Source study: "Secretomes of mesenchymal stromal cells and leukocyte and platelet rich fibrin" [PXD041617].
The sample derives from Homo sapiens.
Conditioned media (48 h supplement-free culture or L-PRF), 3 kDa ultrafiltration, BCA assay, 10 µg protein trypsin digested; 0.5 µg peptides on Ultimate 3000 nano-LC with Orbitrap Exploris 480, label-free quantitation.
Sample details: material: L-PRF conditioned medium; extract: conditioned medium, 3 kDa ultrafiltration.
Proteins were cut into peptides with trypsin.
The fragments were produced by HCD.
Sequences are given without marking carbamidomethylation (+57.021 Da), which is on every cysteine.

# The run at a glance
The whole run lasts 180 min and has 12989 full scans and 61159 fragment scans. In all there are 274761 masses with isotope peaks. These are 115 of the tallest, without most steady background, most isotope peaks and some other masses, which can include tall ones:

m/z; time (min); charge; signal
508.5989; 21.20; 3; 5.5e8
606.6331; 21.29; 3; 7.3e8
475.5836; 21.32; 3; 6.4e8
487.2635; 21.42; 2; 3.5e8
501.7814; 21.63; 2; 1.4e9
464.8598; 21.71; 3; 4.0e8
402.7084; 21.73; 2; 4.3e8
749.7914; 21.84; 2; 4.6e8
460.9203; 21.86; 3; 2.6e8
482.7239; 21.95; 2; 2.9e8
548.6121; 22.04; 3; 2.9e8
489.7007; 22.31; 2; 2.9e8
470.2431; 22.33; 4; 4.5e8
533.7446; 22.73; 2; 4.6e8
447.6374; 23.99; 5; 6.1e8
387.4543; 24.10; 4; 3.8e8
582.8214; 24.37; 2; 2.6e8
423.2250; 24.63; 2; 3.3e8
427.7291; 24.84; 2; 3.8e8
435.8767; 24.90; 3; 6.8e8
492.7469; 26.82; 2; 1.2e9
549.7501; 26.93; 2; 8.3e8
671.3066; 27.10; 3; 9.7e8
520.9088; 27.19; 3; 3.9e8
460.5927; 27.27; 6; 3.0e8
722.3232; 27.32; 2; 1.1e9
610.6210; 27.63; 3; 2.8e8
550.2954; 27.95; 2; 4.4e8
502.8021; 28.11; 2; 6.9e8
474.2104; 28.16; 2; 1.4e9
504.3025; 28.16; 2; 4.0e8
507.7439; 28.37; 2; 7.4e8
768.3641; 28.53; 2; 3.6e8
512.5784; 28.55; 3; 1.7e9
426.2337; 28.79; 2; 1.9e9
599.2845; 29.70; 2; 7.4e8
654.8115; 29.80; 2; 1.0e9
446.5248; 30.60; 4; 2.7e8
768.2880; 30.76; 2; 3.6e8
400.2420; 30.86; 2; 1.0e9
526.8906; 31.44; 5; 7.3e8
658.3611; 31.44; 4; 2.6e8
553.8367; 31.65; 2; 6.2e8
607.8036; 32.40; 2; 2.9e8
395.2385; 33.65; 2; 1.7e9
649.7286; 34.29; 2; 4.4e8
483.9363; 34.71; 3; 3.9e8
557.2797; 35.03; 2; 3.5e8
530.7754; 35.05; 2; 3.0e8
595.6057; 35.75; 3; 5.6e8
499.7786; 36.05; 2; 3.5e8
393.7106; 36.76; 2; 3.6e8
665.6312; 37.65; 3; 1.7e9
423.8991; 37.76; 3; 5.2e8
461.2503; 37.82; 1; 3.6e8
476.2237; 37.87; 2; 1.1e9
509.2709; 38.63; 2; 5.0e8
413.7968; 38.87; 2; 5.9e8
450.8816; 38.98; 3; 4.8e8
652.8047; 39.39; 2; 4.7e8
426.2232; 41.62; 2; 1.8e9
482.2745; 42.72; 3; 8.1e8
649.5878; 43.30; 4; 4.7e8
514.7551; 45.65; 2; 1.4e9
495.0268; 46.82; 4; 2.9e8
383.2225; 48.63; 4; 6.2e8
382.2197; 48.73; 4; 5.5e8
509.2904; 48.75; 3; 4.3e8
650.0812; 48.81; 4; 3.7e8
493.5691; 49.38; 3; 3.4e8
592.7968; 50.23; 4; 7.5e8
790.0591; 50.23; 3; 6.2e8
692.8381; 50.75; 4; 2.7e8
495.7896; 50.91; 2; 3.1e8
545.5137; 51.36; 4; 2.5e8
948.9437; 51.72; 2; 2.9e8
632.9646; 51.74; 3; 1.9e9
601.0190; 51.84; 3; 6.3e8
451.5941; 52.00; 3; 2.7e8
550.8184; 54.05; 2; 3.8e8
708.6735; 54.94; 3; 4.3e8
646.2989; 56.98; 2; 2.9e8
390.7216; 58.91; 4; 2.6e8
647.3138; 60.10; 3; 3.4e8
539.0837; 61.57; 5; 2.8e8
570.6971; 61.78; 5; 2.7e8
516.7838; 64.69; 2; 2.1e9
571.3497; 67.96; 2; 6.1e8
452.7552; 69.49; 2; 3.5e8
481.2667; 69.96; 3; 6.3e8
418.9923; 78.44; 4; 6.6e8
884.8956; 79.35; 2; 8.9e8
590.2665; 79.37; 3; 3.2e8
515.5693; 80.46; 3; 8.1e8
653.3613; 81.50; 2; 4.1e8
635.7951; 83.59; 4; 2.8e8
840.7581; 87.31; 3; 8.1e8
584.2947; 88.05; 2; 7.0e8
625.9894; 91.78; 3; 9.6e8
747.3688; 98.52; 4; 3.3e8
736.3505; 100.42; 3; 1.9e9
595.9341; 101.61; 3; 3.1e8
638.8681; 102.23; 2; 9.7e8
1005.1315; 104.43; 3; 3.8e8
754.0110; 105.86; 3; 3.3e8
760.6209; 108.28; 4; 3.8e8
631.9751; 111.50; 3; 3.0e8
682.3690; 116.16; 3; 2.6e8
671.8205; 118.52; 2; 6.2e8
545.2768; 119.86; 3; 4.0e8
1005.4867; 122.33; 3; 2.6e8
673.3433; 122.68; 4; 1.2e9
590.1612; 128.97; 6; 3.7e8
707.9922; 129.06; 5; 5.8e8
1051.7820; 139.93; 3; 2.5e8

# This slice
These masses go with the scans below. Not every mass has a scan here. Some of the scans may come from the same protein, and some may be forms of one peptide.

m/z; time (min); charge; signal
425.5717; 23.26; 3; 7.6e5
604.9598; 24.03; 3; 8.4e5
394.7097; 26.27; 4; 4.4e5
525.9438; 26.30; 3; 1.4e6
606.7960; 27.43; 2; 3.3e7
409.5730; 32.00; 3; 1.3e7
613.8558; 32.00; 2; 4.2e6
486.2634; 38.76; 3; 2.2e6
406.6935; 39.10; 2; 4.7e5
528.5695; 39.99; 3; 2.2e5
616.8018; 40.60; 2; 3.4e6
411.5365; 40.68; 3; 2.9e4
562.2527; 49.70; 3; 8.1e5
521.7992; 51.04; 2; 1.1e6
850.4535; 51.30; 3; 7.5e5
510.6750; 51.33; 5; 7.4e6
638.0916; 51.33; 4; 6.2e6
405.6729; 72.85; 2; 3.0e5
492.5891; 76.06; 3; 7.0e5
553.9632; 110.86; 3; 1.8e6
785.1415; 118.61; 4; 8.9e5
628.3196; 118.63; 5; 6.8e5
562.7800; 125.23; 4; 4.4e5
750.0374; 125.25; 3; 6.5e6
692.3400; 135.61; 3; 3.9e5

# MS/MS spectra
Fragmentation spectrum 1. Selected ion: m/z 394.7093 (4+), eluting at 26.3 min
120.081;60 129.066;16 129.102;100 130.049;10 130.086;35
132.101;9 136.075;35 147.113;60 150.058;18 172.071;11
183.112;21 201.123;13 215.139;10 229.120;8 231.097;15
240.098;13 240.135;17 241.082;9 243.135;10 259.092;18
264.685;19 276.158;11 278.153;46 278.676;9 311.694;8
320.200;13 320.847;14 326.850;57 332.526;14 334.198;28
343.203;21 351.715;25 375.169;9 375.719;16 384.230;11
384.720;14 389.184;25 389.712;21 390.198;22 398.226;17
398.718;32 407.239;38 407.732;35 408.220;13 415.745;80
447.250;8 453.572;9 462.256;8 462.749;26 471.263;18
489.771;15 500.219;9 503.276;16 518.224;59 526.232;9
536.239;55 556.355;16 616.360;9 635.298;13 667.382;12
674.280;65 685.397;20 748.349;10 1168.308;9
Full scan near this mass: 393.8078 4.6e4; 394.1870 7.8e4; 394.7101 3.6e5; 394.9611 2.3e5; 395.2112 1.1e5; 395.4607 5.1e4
Putative peptide: SKRALEQQVEEMK, 0.99
From: Myosin-9 (MYH9, P35579)
Marked peaks: 147.113 is y1; 278.153 is y2; 536.239 is y4; 635.298 is y5; 556.355 is b5; 278.676 is b5^2; 685.397 is b6; 343.203 is b6^2; 407.239 is b7^2; 471.263 is b8^2; 129.102 is y1-H2O; 130.086 is y1-NH3; 389.184 is y3-H2O; 518.224 is y4-H2O; 667.382 is b6-H2O; 334.198 is b6-H2O^2; 398.226 is b7-H2O^2; 398.718 is b7-NH3^2; 462.256 is b8-H2O^2; 462.749 is b8-NH3^2

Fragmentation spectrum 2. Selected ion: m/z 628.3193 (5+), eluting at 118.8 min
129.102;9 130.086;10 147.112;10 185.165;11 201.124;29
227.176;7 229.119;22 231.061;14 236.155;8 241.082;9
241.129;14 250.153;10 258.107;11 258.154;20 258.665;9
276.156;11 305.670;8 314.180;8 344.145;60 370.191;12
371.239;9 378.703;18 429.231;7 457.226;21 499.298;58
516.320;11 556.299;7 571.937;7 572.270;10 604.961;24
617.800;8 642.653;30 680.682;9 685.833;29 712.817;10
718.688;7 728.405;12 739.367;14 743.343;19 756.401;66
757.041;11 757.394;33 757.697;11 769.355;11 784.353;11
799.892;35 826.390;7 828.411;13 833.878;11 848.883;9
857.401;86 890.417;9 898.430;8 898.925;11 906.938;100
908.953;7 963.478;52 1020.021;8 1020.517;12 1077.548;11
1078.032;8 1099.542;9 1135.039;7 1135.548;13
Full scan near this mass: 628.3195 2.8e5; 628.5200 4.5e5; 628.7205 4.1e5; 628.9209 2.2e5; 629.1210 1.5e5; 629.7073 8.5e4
Putative peptide: TRLQQELDDLLVDLDHQRQSACNLEK, 0.99
From: Myosin-9 (MYH9, P35579)
Marked peaks: 147.112 is y1; 276.156 is y2; 685.833 is y11^2; 743.343 is y12^2; 799.892 is y13^2; 857.401 is y14^2; 571.937 is y14^3; 906.938 is y15^2; 604.961 is y15^3; 963.478 is y16^2; 642.653 is y16^3; 1020.021 is y17^2; 1077.548 is y18^2; 718.688 is y18^3; 1135.039 is y19^2; 757.041 is y19^3; 258.154 is b2; 371.239 is b3; 499.298 is b4; 250.153 is b4^2; 314.180 is b5^2; 756.401 is b6; 378.703 is b6^2; 1099.542 is b9; 129.102 is y1-H2O; 130.086 is y1-NH3; 848.883 is y14-NH3^2; 898.430 is y15-NH3^2; 241.129 is b2-NH3; 305.670 is b5-NH3^2; 739.367 is b6-NH3; 370.191 is b6-NH3^2; 728.405 is a6; 201.124 is internal-LD-CO; 227.176 is internal-LL; 229.119 is internal-LD; 231.061 is internal-DD; 258.107 is internal-QE; 344.145 is internal-LDD; 457.226 is internal-LDDL; 572.270 is y14^3 isotope; 898.925 is y15-NH3^2 isotope; 1020.517 is y17^2 isotope; 1135.548 is y19^2 isotope

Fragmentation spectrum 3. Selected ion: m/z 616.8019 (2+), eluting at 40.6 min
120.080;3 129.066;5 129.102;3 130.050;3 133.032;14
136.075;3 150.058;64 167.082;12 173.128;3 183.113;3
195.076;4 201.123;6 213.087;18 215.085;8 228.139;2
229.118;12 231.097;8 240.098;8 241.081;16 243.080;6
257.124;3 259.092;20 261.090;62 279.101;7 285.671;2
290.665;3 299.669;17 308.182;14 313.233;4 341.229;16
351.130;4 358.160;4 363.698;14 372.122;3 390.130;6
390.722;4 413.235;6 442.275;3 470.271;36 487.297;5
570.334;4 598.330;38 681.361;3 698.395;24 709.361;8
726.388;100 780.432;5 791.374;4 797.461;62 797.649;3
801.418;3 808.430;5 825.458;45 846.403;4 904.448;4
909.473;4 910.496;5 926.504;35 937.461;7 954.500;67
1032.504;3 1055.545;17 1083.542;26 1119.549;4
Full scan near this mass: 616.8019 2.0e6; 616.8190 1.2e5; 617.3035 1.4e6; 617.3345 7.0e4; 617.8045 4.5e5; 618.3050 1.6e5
Putative peptide: RALEQQVEEM, 0.99
From: Myosin-9 (MYH9, P35579) (or a close relative)
Marked peaks: 150.058 is y1; 279.101 is y2; 341.229 is b3; 470.271 is b4; 598.330 is b5; 299.669 is b5^2; 726.388 is b6; 363.698 is b6^2; 825.458 is b7; 413.235 is b7^2; 954.500 is b8; 1083.542 is b9; 261.090 is y2-H2O; 390.130 is y3-H2O; 290.665 is b5-H2O^2; 709.361 is b6-NH3; 808.430 is b7-NH3; 313.233 is a3; 442.275 is a4; 570.334 is a5; 698.395 is a6; 797.461 is a7; 926.504 is a8; 1055.545 is a9; 201.123 is internal-VE-CO; 229.118 is internal-VE; 231.097 is internal-EE-CO; 241.081 is internal-EE-H2O; 257.124 is internal-QQ; 259.092 is internal-EE; 358.160 is internal-VEE

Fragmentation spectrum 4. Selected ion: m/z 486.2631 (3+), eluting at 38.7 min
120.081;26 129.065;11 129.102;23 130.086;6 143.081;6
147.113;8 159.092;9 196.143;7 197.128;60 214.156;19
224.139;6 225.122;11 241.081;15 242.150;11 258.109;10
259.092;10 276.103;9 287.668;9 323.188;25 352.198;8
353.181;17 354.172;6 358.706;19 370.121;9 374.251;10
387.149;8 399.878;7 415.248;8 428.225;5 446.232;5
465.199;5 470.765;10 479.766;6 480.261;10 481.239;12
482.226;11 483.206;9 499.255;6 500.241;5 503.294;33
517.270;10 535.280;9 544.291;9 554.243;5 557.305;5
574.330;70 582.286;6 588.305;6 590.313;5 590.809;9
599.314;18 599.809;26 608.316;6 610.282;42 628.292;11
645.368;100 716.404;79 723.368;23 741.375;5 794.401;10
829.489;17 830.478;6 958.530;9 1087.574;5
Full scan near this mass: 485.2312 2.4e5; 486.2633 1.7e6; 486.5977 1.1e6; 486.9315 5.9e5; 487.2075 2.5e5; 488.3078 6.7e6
Putative peptide: QLQEELAAAERAK, 0.99
From: Myosin-9 (MYH9, P35579)
Marked peaks: 147.113 is y1; 374.251 is y3; 503.294 is y4; 574.330 is y5; 287.668 is y5^2; 645.368 is y6; 323.188 is y6^2; 716.404 is y7; 358.706 is y7^2; 829.489 is y8; 415.248 is y8^2; 958.530 is y9; 479.766 is y9^2; 1087.574 is y10; 544.291 is y10^2; 608.316 is y11^2; 242.150 is b2; 499.255 is b4; 628.292 is b5; 741.375 is b6; 129.102 is y1-H2O; 130.086 is y1-NH3; 557.305 is y5-NH3; 470.765 is y9-H2O^2; 535.280 is y10-H2O^2; 599.314 is y11-H2O^2; 599.809 is y11-NH3^2; 224.139 is b2-H2O; 225.122 is b2-NH3; 352.198 is b3-H2O; 353.181 is b3-NH3; 481.239 is b4-H2O; 482.226 is b4-NH3; 610.282 is b5-H2O; 723.368 is b6-H2O; 794.401 is b7-H2O; 214.156 is a2; 480.261 is prec-H2O^3; 143.081 is internal-AA; 241.081 is internal-EE-H2O; 258.109 is internal-QE; 259.092 is internal-EE; 387.149 is internal-QEE; 428.225 is internal-AAER

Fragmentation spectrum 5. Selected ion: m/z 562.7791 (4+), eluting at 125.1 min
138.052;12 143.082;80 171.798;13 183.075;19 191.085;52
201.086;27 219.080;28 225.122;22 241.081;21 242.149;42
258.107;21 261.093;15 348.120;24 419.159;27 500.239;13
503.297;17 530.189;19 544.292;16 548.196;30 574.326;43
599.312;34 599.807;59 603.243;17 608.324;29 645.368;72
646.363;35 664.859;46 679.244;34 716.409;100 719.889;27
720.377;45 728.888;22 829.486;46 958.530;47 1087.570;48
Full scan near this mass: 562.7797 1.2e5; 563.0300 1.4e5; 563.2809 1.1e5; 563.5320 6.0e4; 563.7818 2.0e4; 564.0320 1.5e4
Relative to scan 4, the neutral mass is about 791.32 Da heavier. Shared peaks include that scan's y5, y6, y7, y8, y9, y10, y10^2 and y11^2.
Putative peptide: SMEAEMIQLQEELAAAERAK, 0.99
From: Myosin-9 (MYH9, P35579)
Marked peaks: 503.297 is y4; 574.326 is y5; 645.368 is y6; 716.409 is y7; 829.486 is y8; 958.530 is y9; 1087.570 is y10; 544.292 is y10^2; 608.324 is y11^2; 664.859 is y12^2; 728.888 is y13^2; 219.080 is b2; 348.120 is b3; 419.159 is b4; 548.196 is b5; 679.244 is b6; 599.312 is y11-H2O^2; 599.807 is y11-NH3^2; 719.889 is y13-H2O^2; 720.377 is y13-NH3^2; 530.189 is b5-H2O; 191.085 is a2; 143.082 is internal-AA; 183.075 is internal-EA-H2O; 201.086 is internal-EA; 242.149 is internal-IQ; 258.107 is internal-QE

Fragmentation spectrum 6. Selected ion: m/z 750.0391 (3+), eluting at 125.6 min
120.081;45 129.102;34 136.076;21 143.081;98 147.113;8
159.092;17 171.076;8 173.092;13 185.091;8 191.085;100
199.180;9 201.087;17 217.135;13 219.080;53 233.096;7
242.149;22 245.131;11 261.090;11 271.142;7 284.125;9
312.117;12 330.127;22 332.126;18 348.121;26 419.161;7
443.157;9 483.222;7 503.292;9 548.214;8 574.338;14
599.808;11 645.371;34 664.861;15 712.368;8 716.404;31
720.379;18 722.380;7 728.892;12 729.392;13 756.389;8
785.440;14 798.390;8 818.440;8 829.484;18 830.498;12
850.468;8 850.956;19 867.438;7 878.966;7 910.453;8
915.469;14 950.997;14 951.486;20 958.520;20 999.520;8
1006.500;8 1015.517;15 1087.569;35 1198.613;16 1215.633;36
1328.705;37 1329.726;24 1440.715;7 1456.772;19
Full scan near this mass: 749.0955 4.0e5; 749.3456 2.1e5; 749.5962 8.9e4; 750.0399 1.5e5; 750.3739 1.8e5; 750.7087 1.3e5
Same neutral mass as scan 5, at another charge and at about the same time. Shared peaks include that scan's y5, y6, y7, y8, y9, y10, y12^2 and y13^2.
Putative peptide: SMEAEMIQLQEELAAAERAK, 0.99
From: Myosin-9 (MYH9, P35579)
Marked peaks: 147.113 is y1; 503.292 is y4; 574.338 is y5; 645.371 is y6; 716.404 is y7; 829.484 is y8; 958.520 is y9; 1087.569 is y10; 1215.633 is y11; 1328.705 is y12; 664.861 is y12^2; 1456.772 is y13; 728.892 is y13^2; 785.440 is y14^2; 850.956 is y15^2; 915.469 is y16^2; 950.997 is y17^2; 1015.517 is y18^2; 219.080 is b2; 348.121 is b3; 419.161 is b4; 129.102 is y1-H2O; 1198.613 is y11-NH3; 599.808 is y11-NH3^2; 720.379 is y13-NH3^2; 1006.500 is y18-H2O^2; 191.085 is a2; 143.081 is internal-AA; 173.092 is internal-EA-CO; 201.087 is internal-EA; 217.135 is internal-MI-CO; 233.096 is internal-ME-CO; 242.149 is internal-IQ; 245.131 is internal-MI; 261.090 is internal-ME; 312.117 is internal-EAE-H2O; 330.127 is internal-EAE; 332.126 is internal-MEA; 729.392 is y13^2 isotope

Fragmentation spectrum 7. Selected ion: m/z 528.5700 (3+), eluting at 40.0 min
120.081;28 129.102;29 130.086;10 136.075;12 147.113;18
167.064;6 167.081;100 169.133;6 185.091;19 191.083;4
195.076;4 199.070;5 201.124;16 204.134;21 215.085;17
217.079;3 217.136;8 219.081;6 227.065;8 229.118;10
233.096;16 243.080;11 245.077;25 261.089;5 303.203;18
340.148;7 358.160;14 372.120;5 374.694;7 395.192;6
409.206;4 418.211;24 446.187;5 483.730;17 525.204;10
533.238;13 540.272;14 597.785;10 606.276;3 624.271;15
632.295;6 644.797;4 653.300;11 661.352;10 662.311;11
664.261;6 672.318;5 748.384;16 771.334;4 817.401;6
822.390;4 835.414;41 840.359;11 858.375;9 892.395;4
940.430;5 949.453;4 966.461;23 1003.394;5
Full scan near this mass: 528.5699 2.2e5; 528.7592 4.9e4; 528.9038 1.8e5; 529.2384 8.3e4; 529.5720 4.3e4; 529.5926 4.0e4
Putative peptide: EMEDLMSSKDDVGK, 0.99
From: Myosin-9 (MYH9, P35579)
Marked peaks: 147.113 is y1; 204.134 is y2; 303.203 is y3; 661.352 is y6; 748.384 is y7; 374.694 is y7^2; 835.414 is y8; 418.211 is y8^2; 966.461 is y9; 483.730 is y9^2; 540.272 is y10^2; 597.785 is y11^2; 662.311 is y12^2; 261.089 is b2; 129.102 is y1-H2O; 130.086 is y1-NH3; 817.401 is y8-H2O; 409.206 is y8-H2O^2; 653.300 is y12-H2O^2; 243.080 is b2-H2O; 372.120 is b3-H2O; 233.096 is a2; 191.083 is internal-MS-CO; 201.124 is internal-DL-CO; 219.081 is internal-MS; 227.065 is internal-ED-H2O; 229.118 is internal-DL; 245.077 is internal-ED; 340.148 is internal-EDL-H2O; 358.160 is internal-EDL; 446.187 is internal-SKDD

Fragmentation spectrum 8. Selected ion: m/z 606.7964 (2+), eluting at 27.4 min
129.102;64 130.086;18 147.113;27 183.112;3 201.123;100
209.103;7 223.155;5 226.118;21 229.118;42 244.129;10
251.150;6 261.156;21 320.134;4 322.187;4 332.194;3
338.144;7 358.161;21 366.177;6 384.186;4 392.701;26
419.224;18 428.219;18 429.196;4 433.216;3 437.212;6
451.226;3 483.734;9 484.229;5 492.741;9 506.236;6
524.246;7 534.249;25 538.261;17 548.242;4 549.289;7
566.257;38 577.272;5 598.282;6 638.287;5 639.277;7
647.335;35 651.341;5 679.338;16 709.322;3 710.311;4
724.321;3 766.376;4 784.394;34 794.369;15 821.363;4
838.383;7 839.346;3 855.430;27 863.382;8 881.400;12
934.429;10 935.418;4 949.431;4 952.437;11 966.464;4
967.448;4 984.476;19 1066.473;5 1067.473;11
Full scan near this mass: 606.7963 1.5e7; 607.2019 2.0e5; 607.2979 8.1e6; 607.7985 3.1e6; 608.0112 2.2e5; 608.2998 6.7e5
Putative peptide: DLEAHIDSANK, 0.99
From: Myosin-9 (MYH9, P35579)
Marked peaks: 147.113 is y1; 261.156 is y2; 332.194 is y3; 419.224 is y4; 534.249 is y5; 647.335 is y6; 784.394 is y7; 392.701 is y7^2; 855.430 is y8; 428.219 is y8^2; 984.476 is y9; 492.741 is y9^2; 229.118 is b2; 358.161 is b3; 429.196 is b4; 566.257 is b5; 679.338 is b6; 794.369 is b7; 881.400 is b8; 952.437 is b9; 1066.473 is b10; 129.102 is y1-H2O; 130.086 is y1-NH3; 244.129 is y2-NH3; 384.186 is y7-NH3^2; 966.464 is y9-H2O; 967.448 is y9-NH3; 483.734 is y9-H2O^2; 484.229 is y9-NH3^2; 548.242 is b5-H2O; 863.382 is b8-H2O; 934.429 is b9-H2O; 201.123 is a2; 538.261 is a5; 651.341 is a6; 766.376 is a7; 598.282 is prec-NH3^2; 209.103 is internal-AH; 223.155 is internal-HI-CO; 251.150 is internal-HI; 320.134 is internal-EAH-H2O; 322.187 is internal-AHI; 338.144 is internal-EAH; 366.177 is internal-HID; 437.212 is internal-AHID; 451.226 is internal-LEAH

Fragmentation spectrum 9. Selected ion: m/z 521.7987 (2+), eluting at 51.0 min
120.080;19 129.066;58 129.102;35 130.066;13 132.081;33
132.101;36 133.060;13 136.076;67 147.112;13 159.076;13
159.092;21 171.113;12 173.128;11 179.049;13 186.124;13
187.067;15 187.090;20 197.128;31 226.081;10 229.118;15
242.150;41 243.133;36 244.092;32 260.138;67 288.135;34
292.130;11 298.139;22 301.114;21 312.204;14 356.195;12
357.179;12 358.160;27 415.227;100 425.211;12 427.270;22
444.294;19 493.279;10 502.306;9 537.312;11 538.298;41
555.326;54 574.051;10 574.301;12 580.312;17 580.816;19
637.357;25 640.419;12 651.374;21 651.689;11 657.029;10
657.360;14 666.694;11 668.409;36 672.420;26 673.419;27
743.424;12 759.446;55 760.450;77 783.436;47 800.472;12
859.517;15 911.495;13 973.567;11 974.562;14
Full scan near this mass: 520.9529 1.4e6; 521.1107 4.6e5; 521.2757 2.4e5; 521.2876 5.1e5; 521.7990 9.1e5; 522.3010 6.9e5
Putative peptide: KANLQIDQI, 0.99
From: Myosin-9 (MYH9, P35579)
Marked peaks: 132.101 is y1; 427.270 is b4; 555.326 is b5; 668.409 is b6; 783.436 is b7; 911.495 is b8; 242.150 is y2-H2O; 243.133 is y2-NH3; 357.179 is y3-H2O; 358.160 is y3-NH3; 537.312 is b5-H2O; 538.298 is b5-NH3; 356.195 is internal-NLQ

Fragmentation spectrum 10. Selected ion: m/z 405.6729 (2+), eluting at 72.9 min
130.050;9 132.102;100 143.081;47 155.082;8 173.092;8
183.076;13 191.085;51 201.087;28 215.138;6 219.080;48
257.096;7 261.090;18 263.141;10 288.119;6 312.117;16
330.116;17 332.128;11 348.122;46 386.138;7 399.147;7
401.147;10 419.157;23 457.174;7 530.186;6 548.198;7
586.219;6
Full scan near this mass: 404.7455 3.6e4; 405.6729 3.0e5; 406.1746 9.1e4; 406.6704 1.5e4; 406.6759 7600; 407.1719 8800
Relative to scan 5, the neutral mass is about 1437.76 Da lighter. Recurring here: scan 5's b2, b3, b4 and b5.
Putative peptide: SMEAEMI, 0.95
From: Myosin-9 (MYH9, P35579)
Marked peaks: 132.102 is y1; 263.141 is y2; 219.080 is b2; 348.122 is b3; 419.157 is b4; 548.198 is b5; 330.116 is b3-H2O; 401.147 is b4-H2O; 530.186 is b5-H2O; 191.085 is a2; 173.092 is internal-EA-CO; 183.076 is internal-EA-H2O; 201.087 is internal-EA; 261.090 is internal-ME; 332.128 is internal-MEA

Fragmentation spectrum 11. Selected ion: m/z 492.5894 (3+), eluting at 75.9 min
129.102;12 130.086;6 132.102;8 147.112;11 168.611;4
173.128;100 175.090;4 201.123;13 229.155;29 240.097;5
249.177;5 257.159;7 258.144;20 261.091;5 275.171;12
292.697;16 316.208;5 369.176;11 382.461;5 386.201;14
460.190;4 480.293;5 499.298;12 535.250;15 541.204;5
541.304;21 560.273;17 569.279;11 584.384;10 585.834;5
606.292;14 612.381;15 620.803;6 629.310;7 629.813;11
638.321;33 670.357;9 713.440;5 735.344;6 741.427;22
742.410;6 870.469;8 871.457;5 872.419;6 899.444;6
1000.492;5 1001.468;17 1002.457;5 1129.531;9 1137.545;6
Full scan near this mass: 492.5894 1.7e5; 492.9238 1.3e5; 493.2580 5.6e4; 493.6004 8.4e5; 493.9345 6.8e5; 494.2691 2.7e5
Putative peptide: SLARALEEAMEQK, 0.99
From: Myosin-9 (MYH9, P35579)
Marked peaks: 147.112 is y1; 275.171 is y2; 535.250 is y4; 606.292 is y5; 735.344 is y6; 638.321 is y11^2; 201.123 is b2; 499.298 is b5; 612.381 is b6; 741.427 is b7; 870.469 is b8; 129.102 is y1-H2O; 130.086 is y1-NH3; 257.159 is y2-H2O; 258.144 is y2-NH3; 386.201 is y3-H2O; 629.310 is y11-H2O^2; 629.813 is y11-NH3^2; 173.128 is a2; 584.384 is a6; 261.091 is internal-ME

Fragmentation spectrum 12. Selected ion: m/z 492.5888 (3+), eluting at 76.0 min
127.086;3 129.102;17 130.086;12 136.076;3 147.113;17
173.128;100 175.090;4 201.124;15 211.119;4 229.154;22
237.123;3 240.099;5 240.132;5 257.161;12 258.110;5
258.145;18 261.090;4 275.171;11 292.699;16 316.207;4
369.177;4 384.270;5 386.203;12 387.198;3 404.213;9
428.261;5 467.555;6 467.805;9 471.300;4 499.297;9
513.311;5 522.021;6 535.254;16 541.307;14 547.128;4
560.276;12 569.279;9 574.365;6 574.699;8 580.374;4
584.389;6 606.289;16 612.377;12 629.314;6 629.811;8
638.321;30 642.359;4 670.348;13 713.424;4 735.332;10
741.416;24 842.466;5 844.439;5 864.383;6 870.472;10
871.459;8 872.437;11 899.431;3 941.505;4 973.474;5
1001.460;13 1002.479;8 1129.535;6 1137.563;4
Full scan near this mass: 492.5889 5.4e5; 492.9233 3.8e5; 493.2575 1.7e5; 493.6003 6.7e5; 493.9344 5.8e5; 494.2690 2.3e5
Same precursor as scan 11 and at about the same time. Recurring here: scan 11's b7, b8, y1, y2, y4, y5, y6 and y11^2.
Putative peptide: SLARALEEAMEQK, 0.99
From: Myosin-9 (MYH9, P35579)
Marked peaks: 147.113 is y1; 275.171 is y2; 404.213 is y3; 535.254 is y4; 606.289 is y5; 735.332 is y6; 864.383 is y7; 638.321 is y11^2; 201.124 is b2; 428.261 is b4; 499.297 is b5; 612.377 is b6; 741.416 is b7; 870.472 is b8; 941.505 is b9; 129.102 is y1-H2O; 130.086 is y1-NH3; 257.161 is y2-H2O; 258.145 is y2-NH3; 386.203 is y3-H2O; 629.314 is y11-H2O^2; 629.811 is y11-NH3^2; 173.128 is a2; 471.300 is a5; 584.389 is a6; 842.466 is a8; 240.099 is internal-EQ-H2O; 258.110 is internal-EQ; 261.090 is internal-ME

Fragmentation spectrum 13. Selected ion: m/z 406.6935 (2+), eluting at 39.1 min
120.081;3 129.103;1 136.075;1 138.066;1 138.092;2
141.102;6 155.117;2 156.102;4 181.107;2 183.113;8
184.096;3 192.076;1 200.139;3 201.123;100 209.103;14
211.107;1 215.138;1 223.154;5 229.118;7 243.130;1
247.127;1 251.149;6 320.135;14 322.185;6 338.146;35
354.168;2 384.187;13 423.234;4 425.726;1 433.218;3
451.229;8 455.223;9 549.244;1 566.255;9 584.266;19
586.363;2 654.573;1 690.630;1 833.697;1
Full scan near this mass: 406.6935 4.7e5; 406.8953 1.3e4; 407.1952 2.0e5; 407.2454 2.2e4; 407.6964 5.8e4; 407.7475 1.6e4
Compared with scan 8, the neutral mass is about 400.21 Da lighter. Recurring here: that scan's b2 and b5. Shifted by that mass: that scan's y6 to 247.127 (y2 here), y7 to 384.187 (y3 here), y8 to 455.223 (y4 here), y9 to 584.266 (y5 here).
Putative peptide: DLEAHID, 0.95
From: Myosin-9 (MYH9, P35579)
Marked peaks: 247.127 is y2; 384.187 is y3; 455.223 is y4; 584.266 is y5; 229.118 is b2; 566.255 is b5; 211.107 is b2-H2O; 201.123 is a2; 181.107 is internal-AH-CO; 209.103 is internal-AH; 223.154 is internal-HI-CO; 251.149 is internal-HI; 320.135 is internal-EAH-H2O; 322.185 is internal-AHI; 338.146 is internal-EAH; 451.229 is internal-LEAH

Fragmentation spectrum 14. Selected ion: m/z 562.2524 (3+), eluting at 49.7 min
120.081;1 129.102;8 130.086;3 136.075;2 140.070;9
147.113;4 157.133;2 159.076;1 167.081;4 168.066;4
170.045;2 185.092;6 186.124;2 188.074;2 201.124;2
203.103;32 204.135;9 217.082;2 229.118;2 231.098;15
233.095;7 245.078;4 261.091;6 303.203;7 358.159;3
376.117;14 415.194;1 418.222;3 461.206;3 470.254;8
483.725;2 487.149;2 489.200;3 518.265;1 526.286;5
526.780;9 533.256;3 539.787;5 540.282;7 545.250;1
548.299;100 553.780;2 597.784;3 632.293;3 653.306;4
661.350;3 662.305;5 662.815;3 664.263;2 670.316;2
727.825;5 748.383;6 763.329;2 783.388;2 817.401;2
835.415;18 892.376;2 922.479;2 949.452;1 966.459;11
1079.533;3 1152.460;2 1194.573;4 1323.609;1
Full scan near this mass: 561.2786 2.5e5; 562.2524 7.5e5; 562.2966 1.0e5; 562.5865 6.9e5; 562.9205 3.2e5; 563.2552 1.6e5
Relative to scan 7, this peptide measures about 101.05 Da heavier. Shared peaks include scan 7's y6, y7, y8, y9, y9^2, y10^2, y11^2 and y12^2.
Putative peptide: TEMEDLMSSKDDVGK, 0.99
From: Myosin-9 (MYH9, P35579)
Marked peaks: 147.113 is y1; 204.135 is y2; 303.203 is y3; 418.222 is y4; 533.256 is y5; 661.350 is y6; 748.383 is y7; 835.415 is y8; 966.459 is y9; 483.725 is y9^2; 1079.533 is y10; 540.282 is y10^2; 1194.573 is y11; 597.784 is y11^2; 1323.609 is y12; 662.305 is y12^2; 727.825 is y13^2; 231.098 is b2; 129.102 is y1-H2O; 130.086 is y1-NH3; 186.124 is y2-H2O; 817.401 is y8-H2O; 653.306 is y12-H2O^2; 203.103 is a2; 358.159 is internal-EDL; 376.117 is internal-MED; 489.200 is internal-MEDL

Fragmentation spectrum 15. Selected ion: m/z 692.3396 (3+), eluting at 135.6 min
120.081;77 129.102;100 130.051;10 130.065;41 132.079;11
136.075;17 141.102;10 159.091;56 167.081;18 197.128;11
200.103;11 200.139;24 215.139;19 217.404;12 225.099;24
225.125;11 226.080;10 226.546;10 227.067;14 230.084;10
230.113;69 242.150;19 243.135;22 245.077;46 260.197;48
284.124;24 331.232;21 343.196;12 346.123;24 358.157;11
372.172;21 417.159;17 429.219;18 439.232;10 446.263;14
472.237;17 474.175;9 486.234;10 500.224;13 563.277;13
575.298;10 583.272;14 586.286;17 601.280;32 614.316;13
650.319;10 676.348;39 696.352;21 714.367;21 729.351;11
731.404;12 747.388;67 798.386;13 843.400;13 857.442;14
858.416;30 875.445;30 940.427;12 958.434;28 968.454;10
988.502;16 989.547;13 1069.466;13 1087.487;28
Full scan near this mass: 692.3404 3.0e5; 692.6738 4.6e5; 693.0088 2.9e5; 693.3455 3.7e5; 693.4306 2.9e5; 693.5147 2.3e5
Putative peptide: TQLEELEDELQATEDAKL, 0.99
From: Myosin-9 (MYH9, P35579) (or a close relative)
Marked peaks: 260.197 is y2; 331.232 is y3; 446.263 is y4; 575.298 is y5; 676.348 is y6; 747.388 is y7; 875.445 is y8; 230.113 is b2; 343.196 is b3; 472.237 is b4; 601.280 is b5; 714.367 is b6; 843.400 is b7; 958.434 is b8; 1087.487 is b9; 857.442 is y8-H2O; 858.416 is y8-NH3; 429.219 is y8-H2O^2; 729.351 is y13-NH3^2; 583.272 is b5-H2O; 696.352 is b6-H2O; 940.427 is b8-H2O; 1069.466 is b9-H2O; 200.103 is internal-QA; 200.139 is internal-AK; 215.139 is internal-LE-CO; 225.125 is internal-LE-H2O; 227.067 is internal-ED-H2O; 242.150 is internal-QL; 243.135 is internal-LE; 245.077 is internal-ED; 346.123 is internal-TED; 417.159 is internal-ATED

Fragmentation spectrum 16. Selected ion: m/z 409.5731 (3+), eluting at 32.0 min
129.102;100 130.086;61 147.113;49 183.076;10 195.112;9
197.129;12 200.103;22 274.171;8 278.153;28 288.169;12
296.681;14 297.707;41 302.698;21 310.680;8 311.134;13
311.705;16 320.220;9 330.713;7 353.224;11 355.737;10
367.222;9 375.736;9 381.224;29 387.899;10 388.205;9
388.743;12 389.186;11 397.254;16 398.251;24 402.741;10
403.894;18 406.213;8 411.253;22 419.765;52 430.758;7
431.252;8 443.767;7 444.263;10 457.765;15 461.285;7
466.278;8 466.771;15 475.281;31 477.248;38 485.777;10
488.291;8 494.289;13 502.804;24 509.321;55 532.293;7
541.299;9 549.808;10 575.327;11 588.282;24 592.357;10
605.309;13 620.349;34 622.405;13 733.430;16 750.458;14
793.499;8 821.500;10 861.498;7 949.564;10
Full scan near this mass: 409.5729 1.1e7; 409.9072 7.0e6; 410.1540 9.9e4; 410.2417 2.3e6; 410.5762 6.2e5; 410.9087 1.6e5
Putative peptide: [Gln->pyro-Glu]-QLRKLQAQMK, 0.99
From: Myosin-9 (MYH9, P35579) (or a close relative)
Marked peaks: 147.113 is y1; 278.153 is y2; 406.213 is y3; 477.248 is y4; 605.309 is y5; 381.224 is b3; 509.321 is b4; 622.405 is b5; 311.705 is b5^2; 750.458 is b6; 375.736 is b6^2; 821.500 is b7; 411.253 is b7^2; 949.564 is b8; 475.281 is b8^2; 129.102 is y1-H2O; 130.086 is y1-NH3; 389.186 is y3-NH3; 588.282 is y5-NH3; 302.698 is b5-H2O^2; 733.430 is b6-NH3; 367.222 is b6-NH3^2; 402.741 is b7-NH3^2; 466.278 is b8-H2O^2; 466.771 is b8-NH3^2; 532.293 is b9-NH3^2; 197.129 is a2; 353.224 is a3; 793.499 is a7; 403.894 is prec-NH3^3; 200.103 is internal-QA

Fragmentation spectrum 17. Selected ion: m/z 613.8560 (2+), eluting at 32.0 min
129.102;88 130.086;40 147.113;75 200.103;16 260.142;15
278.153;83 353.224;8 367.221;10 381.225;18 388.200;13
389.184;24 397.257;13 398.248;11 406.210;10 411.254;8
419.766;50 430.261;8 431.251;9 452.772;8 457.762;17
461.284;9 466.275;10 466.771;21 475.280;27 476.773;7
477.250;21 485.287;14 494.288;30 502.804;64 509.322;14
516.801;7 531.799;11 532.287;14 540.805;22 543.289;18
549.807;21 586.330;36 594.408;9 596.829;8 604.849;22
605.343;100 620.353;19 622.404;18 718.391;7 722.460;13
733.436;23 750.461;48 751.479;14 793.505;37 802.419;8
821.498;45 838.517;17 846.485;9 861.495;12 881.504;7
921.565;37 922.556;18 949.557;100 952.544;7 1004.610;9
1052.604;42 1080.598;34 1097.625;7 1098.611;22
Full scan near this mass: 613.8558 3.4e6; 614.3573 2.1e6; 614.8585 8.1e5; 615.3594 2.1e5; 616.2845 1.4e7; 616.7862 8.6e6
The same neutral mass as scan 16, in a different charge state and at about the same time. The peaks in common include that scan's b7, b7^2, b8, b8^2, y1, y2, y3 and y4.
Putative peptide: [Gln->pyro-Glu]-QLRKLQAQMK, 0.99
From: Myosin-9 (MYH9, P35579) (or a close relative)
Marked peaks: 147.113 is y1; 278.153 is y2; 406.210 is y3; 477.250 is y4; 718.391 is y6; 846.485 is y7; 381.225 is b3; 509.322 is b4; 622.404 is b5; 750.461 is b6; 821.498 is b7; 411.254 is b7^2; 949.557 is b8; 475.280 is b8^2; 1080.598 is b9; 540.805 is b9^2; 129.102 is y1-H2O; 130.086 is y1-NH3; 260.142 is y2-H2O; 388.200 is y3-H2O; 389.184 is y3-NH3; 733.436 is b6-NH3; 367.221 is b6-NH3^2; 466.275 is b8-H2O^2; 466.771 is b8-NH3^2; 531.799 is b9-H2O^2; 532.287 is b9-NH3^2; 594.408 is a5; 793.505 is a7; 921.565 is a8; 1052.604 is a9; 604.849 is prec-H2O^2; 605.343 is prec-NH3^2; 200.103 is internal-QA

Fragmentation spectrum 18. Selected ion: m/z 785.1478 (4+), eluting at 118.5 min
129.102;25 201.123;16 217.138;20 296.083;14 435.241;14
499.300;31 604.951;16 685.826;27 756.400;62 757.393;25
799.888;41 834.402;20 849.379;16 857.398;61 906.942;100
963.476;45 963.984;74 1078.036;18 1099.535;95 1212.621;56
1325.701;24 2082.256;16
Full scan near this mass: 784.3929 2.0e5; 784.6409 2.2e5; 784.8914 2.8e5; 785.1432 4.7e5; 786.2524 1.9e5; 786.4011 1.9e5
Same neutral mass as scan 2, in a different charge state and at about the same time. The peaks in common include that scan's b6, b9, y11^2, y13^2, y14^2, y15^2, y15^3 and y16^2.
Putative peptide: TRLQQELDDLLVDLDHQRQSACNLEK, 0.90
From: Myosin-9 (MYH9, P35579)
Marked peaks: 685.826 is y11^2; 799.888 is y13^2; 857.398 is y14^2; 906.942 is y15^2; 604.951 is y15^3; 963.476 is y16^2; 499.300 is b4; 756.400 is b6; 435.241 is b7^2; 1099.535 is b9; 1212.621 is b10; 1325.701 is b11; 129.102 is y1-H2O; 963.984 is y16^2 isotope

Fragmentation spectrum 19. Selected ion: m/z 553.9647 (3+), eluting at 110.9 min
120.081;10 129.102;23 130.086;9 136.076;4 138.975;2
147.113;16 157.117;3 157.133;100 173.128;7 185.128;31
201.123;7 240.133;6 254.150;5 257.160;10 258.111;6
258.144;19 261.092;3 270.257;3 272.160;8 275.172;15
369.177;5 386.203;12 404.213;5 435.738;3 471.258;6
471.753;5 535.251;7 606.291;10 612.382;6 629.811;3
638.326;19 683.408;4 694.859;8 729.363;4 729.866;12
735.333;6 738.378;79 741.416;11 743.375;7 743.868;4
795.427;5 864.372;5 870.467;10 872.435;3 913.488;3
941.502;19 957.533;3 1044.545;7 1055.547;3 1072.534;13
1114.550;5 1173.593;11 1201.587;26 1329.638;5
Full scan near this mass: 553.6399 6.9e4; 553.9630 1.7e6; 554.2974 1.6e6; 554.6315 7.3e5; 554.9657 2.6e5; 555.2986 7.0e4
Relative to scan 11, the neutral mass is about 184.13 Da heavier. Shared peaks include that scan's y1, y2, y4, y5, y6 and y11^2.
Putative peptide: ALSLARALEEAMEQK, 0.99
From: Myosin-9 (MYH9, P35579)
Marked peaks: 147.113 is y1; 275.172 is y2; 404.213 is y3; 535.251 is y4; 606.291 is y5; 735.333 is y6; 864.372 is y7; 638.326 is y11^2; 694.859 is y12^2; 738.378 is y13^2; 185.128 is b2; 272.160 is b3; 612.382 is b6; 129.102 is y1-H2O; 130.086 is y1-NH3; 257.160 is y2-H2O; 258.144 is y2-NH3; 386.203 is y3-H2O; 629.811 is y11-NH3^2; 729.866 is y13-NH3^2; 254.150 is b3-H2O; 157.133 is a2; 173.128 is internal-LS-CO; 201.123 is internal-LS; 261.092 is internal-ME

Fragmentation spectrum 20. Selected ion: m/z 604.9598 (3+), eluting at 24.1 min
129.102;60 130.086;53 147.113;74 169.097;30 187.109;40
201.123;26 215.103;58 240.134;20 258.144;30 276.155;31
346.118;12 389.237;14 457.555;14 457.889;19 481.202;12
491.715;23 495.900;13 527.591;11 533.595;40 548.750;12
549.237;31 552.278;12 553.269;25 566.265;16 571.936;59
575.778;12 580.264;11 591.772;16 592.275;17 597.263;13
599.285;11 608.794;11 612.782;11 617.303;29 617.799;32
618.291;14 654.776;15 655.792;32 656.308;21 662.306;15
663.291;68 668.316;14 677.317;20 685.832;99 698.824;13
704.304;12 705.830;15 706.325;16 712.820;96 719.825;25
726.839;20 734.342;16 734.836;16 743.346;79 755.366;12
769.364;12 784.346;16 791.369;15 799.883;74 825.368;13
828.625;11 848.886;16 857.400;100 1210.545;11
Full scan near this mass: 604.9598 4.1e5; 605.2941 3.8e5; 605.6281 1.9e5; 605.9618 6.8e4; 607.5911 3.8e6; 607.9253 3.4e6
Against scan 2, this peptide measures about 1324.70 Da lighter. Shared peaks include scan 2's y1, y2, y11^2, y12^2, y13^2, y14^2 and y14^3.
Putative peptide: VDLDHQRQSACNLEK, 0.99
From: Myosin-9 (MYH9, P35579)
Marked peaks: 147.113 is y1; 276.155 is y2; 389.237 is y3; 734.342 is y6; 553.269 is y9^2; 617.303 is y10^2; 685.832 is y11^2; 743.346 is y12^2; 495.900 is y12^3; 799.883 is y13^2; 533.595 is y13^3; 857.400 is y14^2; 571.936 is y14^3; 215.103 is b2; 580.264 is b5; 575.778 is b10^2; 655.792 is b11^2; 712.820 is b12^2; 769.364 is b13^2; 129.102 is y1-H2O; 130.086 is y1-NH3; 258.144 is y2-H2O; 608.794 is y10-NH3^2; 677.317 is y11-NH3^2; 734.836 is y12-NH3^2; 791.369 is y13-NH3^2; 848.886 is y14-NH3^2; 704.304 is b12-NH3^2; 825.368 is b14-NH3^2; 187.109 is a2; 552.278 is a5; 599.285 is prec-NH3^3; 346.118 is internal-ACN; 481.202 is internal-DLDH; 617.799 is y10^2 isotope

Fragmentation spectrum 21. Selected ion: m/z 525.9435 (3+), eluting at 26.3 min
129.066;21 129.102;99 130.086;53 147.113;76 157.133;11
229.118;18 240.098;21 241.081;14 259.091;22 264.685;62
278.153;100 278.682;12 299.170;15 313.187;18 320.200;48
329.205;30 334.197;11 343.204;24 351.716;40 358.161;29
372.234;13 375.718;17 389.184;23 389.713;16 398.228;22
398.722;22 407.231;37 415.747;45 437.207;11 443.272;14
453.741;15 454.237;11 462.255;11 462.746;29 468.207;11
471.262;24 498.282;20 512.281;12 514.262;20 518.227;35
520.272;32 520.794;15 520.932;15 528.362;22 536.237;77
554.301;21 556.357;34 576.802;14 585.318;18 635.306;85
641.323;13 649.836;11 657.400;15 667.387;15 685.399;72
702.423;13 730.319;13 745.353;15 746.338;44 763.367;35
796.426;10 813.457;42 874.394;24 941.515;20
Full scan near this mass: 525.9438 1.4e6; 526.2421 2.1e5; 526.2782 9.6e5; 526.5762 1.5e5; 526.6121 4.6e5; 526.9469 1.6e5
The same neutral mass as scan 1, at another charge and at about the same time. The peaks in common include that scan's b6, b6^2, b7^2, b8^2, y1, y2, y4 and y5.
Putative peptide: SKRALEQQVEEMK, 0.99
From: Myosin-9 (MYH9, P35579)
Marked peaks: 147.113 is y1; 278.153 is y2; 536.237 is y4; 635.306 is y5; 763.367 is y6; 454.237 is y11^3; 372.234 is b3; 443.272 is b4; 556.357 is b5; 278.682 is b5^2; 685.399 is b6; 343.204 is b6^2; 813.457 is b7; 407.231 is b7^2; 941.515 is b8; 471.262 is b8^2; 520.794 is b9^2; 585.318 is b10^2; 649.836 is b11^2; 129.102 is y1-H2O; 130.086 is y1-NH3; 389.184 is y3-H2O; 518.227 is y4-H2O; 745.353 is y6-H2O; 746.338 is y6-NH3; 874.394 is y7-NH3; 437.207 is y7-H2O^2; 667.387 is b6-H2O; 334.197 is b6-H2O^2; 796.426 is b7-NH3; 398.228 is b7-H2O^2; 398.722 is b7-NH3^2; 462.255 is b8-H2O^2; 462.746 is b8-NH3^2; 512.281 is b9-NH3^2; 576.802 is b10-NH3^2; 641.323 is b11-NH3^2; 528.362 is a5; 657.400 is a6; 520.272 is prec-NH3^3; 229.118 is internal-VE; 241.081 is internal-EE-H2O; 259.091 is internal-EE; 358.161 is internal-VEE

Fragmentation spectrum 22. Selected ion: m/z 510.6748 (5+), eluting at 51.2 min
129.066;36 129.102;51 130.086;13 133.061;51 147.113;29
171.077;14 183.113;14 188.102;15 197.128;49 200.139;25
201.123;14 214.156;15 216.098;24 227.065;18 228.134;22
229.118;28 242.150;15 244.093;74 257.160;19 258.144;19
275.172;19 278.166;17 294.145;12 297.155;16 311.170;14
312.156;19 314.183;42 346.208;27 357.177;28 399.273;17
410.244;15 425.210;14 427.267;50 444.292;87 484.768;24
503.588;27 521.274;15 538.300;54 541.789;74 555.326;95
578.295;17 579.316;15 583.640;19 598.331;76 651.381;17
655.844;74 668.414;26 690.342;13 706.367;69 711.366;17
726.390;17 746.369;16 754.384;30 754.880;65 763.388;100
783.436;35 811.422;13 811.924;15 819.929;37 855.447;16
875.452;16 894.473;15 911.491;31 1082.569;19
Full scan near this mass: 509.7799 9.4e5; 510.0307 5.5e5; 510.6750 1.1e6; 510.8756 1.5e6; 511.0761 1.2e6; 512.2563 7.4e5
Compared with scan 9, the neutral mass is about 1506.75 Da heavier. The peaks in common include scan 9's b4, b5, b6, b7 and b8.
Putative peptide: KANLQIDQINTDLNLERSHAQK, 0.99
From: Myosin-9 (MYH9, P35579)
Marked peaks: 147.113 is y1; 275.172 is y2; 346.208 is y3; 855.447 is y7; 484.768 is y8^2; 1082.569 is y9; 541.789 is y9^2; 598.331 is y10^2; 655.844 is y11^2; 706.367 is y12^2; 763.388 is y13^2; 819.929 is y14^2; 200.139 is b2; 314.183 is b3; 427.267 is b4; 555.326 is b5; 278.166 is b5^2; 668.414 is b6; 783.436 is b7; 911.491 is b8; 129.102 is y1-H2O; 130.086 is y1-NH3; 257.160 is y2-H2O; 258.144 is y2-NH3; 754.384 is y13-H2O^2; 754.880 is y13-NH3^2; 811.422 is y14-NH3^2; 875.452 is y15-NH3^2; 183.113 is b2-NH3; 297.155 is b3-NH3; 410.244 is b4-NH3; 538.300 is b5-NH3; 651.381 is b6-NH3; 894.473 is b8-NH3; 399.273 is a4; 188.102 is internal-NT-CO; 201.123 is internal-ID-CO; 214.156 is internal-LQ-CO; 216.098 is internal-NT; 228.134 is internal-NL; 229.118 is internal-ID; 242.150 is internal-LQ; 244.093 is internal-DQ; 357.177 is internal-QID; 811.924 is y14-NH3^2 isotope

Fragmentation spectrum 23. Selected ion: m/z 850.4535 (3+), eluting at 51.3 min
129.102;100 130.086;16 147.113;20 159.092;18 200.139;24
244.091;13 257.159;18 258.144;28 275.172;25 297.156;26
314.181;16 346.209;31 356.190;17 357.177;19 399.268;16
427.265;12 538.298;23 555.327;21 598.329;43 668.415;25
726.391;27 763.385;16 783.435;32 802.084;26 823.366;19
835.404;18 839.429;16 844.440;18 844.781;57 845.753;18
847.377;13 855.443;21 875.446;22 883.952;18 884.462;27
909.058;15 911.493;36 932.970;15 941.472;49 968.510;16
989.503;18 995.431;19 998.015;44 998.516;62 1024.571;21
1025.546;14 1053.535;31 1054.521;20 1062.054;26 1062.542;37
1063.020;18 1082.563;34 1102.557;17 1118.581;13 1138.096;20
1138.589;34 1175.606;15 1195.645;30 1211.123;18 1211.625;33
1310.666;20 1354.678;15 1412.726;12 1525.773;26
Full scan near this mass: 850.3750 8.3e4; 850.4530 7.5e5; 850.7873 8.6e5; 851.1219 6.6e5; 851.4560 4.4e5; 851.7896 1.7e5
Same neutral mass as scan 22, at another charge and at about the same time. Shared peaks include that scan's b8, y1, y2, y3, y7, y9, y10^2 and y13^2.
Putative peptide: KANLQIDQINTDLNLERSHAQK, 0.99
From: Myosin-9 (MYH9, P35579)
Marked peaks: 147.113 is y1; 275.172 is y2; 346.209 is y3; 726.391 is y6; 855.443 is y7; 968.510 is y8; 1082.563 is y9; 1195.645 is y10; 598.329 is y10^2; 1310.666 is y11; 1525.773 is y13; 763.385 is y13^2; 883.952 is y15^2; 941.472 is y16^2; 998.015 is y17^2; 1062.054 is y18^2; 1118.581 is y19^2; 1175.606 is y20^2; 1211.123 is y21^2; 200.139 is b2; 314.181 is b3; 427.265 is b4; 555.327 is b5; 668.415 is b6; 783.435 is b7; 911.493 is b8; 1024.571 is b9; 1354.678 is b12; 1102.557 is b19^2; 1138.096 is b20^2; 129.102 is y1-H2O; 130.086 is y1-NH3; 257.159 is y2-H2O; 258.144 is y2-NH3; 875.446 is y15-NH3^2; 932.970 is y16-NH3^2; 989.503 is y17-NH3^2; 1053.535 is y18-NH3^2; 297.156 is b3-NH3; 538.298 is b5-NH3; 839.429 is b15-NH3^2; 1025.546 is b18-NH3^2; 399.268 is a4; 844.440 is prec-H2O^3; 844.781 is prec-NH3^3; 244.091 is internal-DQ; 356.190 is internal-NLQ; 357.177 is internal-QID; 884.462 is y15^2 isotope; 998.516 is y17^2 isotope; 1138.589 is b20^2 isotope; 1211.625 is y21^2 isotope

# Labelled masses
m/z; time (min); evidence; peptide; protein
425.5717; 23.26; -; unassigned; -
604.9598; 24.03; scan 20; VDLDHQRQSACNLEK; MYH9
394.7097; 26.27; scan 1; SKRALEQQVEEMK; MYH9
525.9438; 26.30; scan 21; SKRALEQQVEEMK; MYH9
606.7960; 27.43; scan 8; DLEAHIDSANK; MYH9
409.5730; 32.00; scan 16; [Gln->pyro-Glu]-QLRKLQAQMK; MYH9 (or a close relative)
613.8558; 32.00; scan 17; [Gln->pyro-Glu]-QLRKLQAQMK; MYH9 (or a close relative)
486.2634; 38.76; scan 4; QLQEELAAAERAK; MYH9
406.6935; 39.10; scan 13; DLEAHID; MYH9
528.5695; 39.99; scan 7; EMEDLMSSKDDVGK; MYH9
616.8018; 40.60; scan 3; RALEQQVEEM; MYH9 (or a close relative)
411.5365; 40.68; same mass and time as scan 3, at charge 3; RALEQQVEEM; MYH9 (or a close relative)
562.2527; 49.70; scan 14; TEMEDLMSSKDDVGK; MYH9
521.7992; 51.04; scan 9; KANLQIDQI; MYH9
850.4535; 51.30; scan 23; KANLQIDQINTDLNLERSHAQK; MYH9
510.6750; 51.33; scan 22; KANLQIDQINTDLNLERSHAQK; MYH9
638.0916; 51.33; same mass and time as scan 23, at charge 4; KANLQIDQINTDLNLERSHAQK; MYH9
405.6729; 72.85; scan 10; SMEAEMI; MYH9
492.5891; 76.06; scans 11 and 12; SLARALEEAMEQK; MYH9
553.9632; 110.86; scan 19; ALSLARALEEAMEQK; MYH9
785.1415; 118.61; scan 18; TRLQQELDDLLVDLDHQRQSACNLEK; MYH9
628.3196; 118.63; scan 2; TRLQQELDDLLVDLDHQRQSACNLEK; MYH9
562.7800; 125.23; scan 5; SMEAEMIQLQEELAAAERAK; MYH9
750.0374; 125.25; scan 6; SMEAEMIQLQEELAAAERAK; MYH9
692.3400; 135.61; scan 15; TQLEELEDELQATEDAKL; MYH9 (or a close relative)

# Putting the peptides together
- Scans 1, 2, 3, 4, 5, 6, 7, 8, 9, 10, 11, 12, 13, 14, 15, 16, 17, 18, 19, 20, 21, 22 and 23: 17 peptides of Myosin-9 (MYH9, P35579). These scans cover residues 1416-1441, 1478-1492, 1504-1518, 1526-1556, 1621-1631, 1639-1648, 1677-1696 and 1754-1775 of its 1960 residues. 3 of the peptides could also come from a close relative.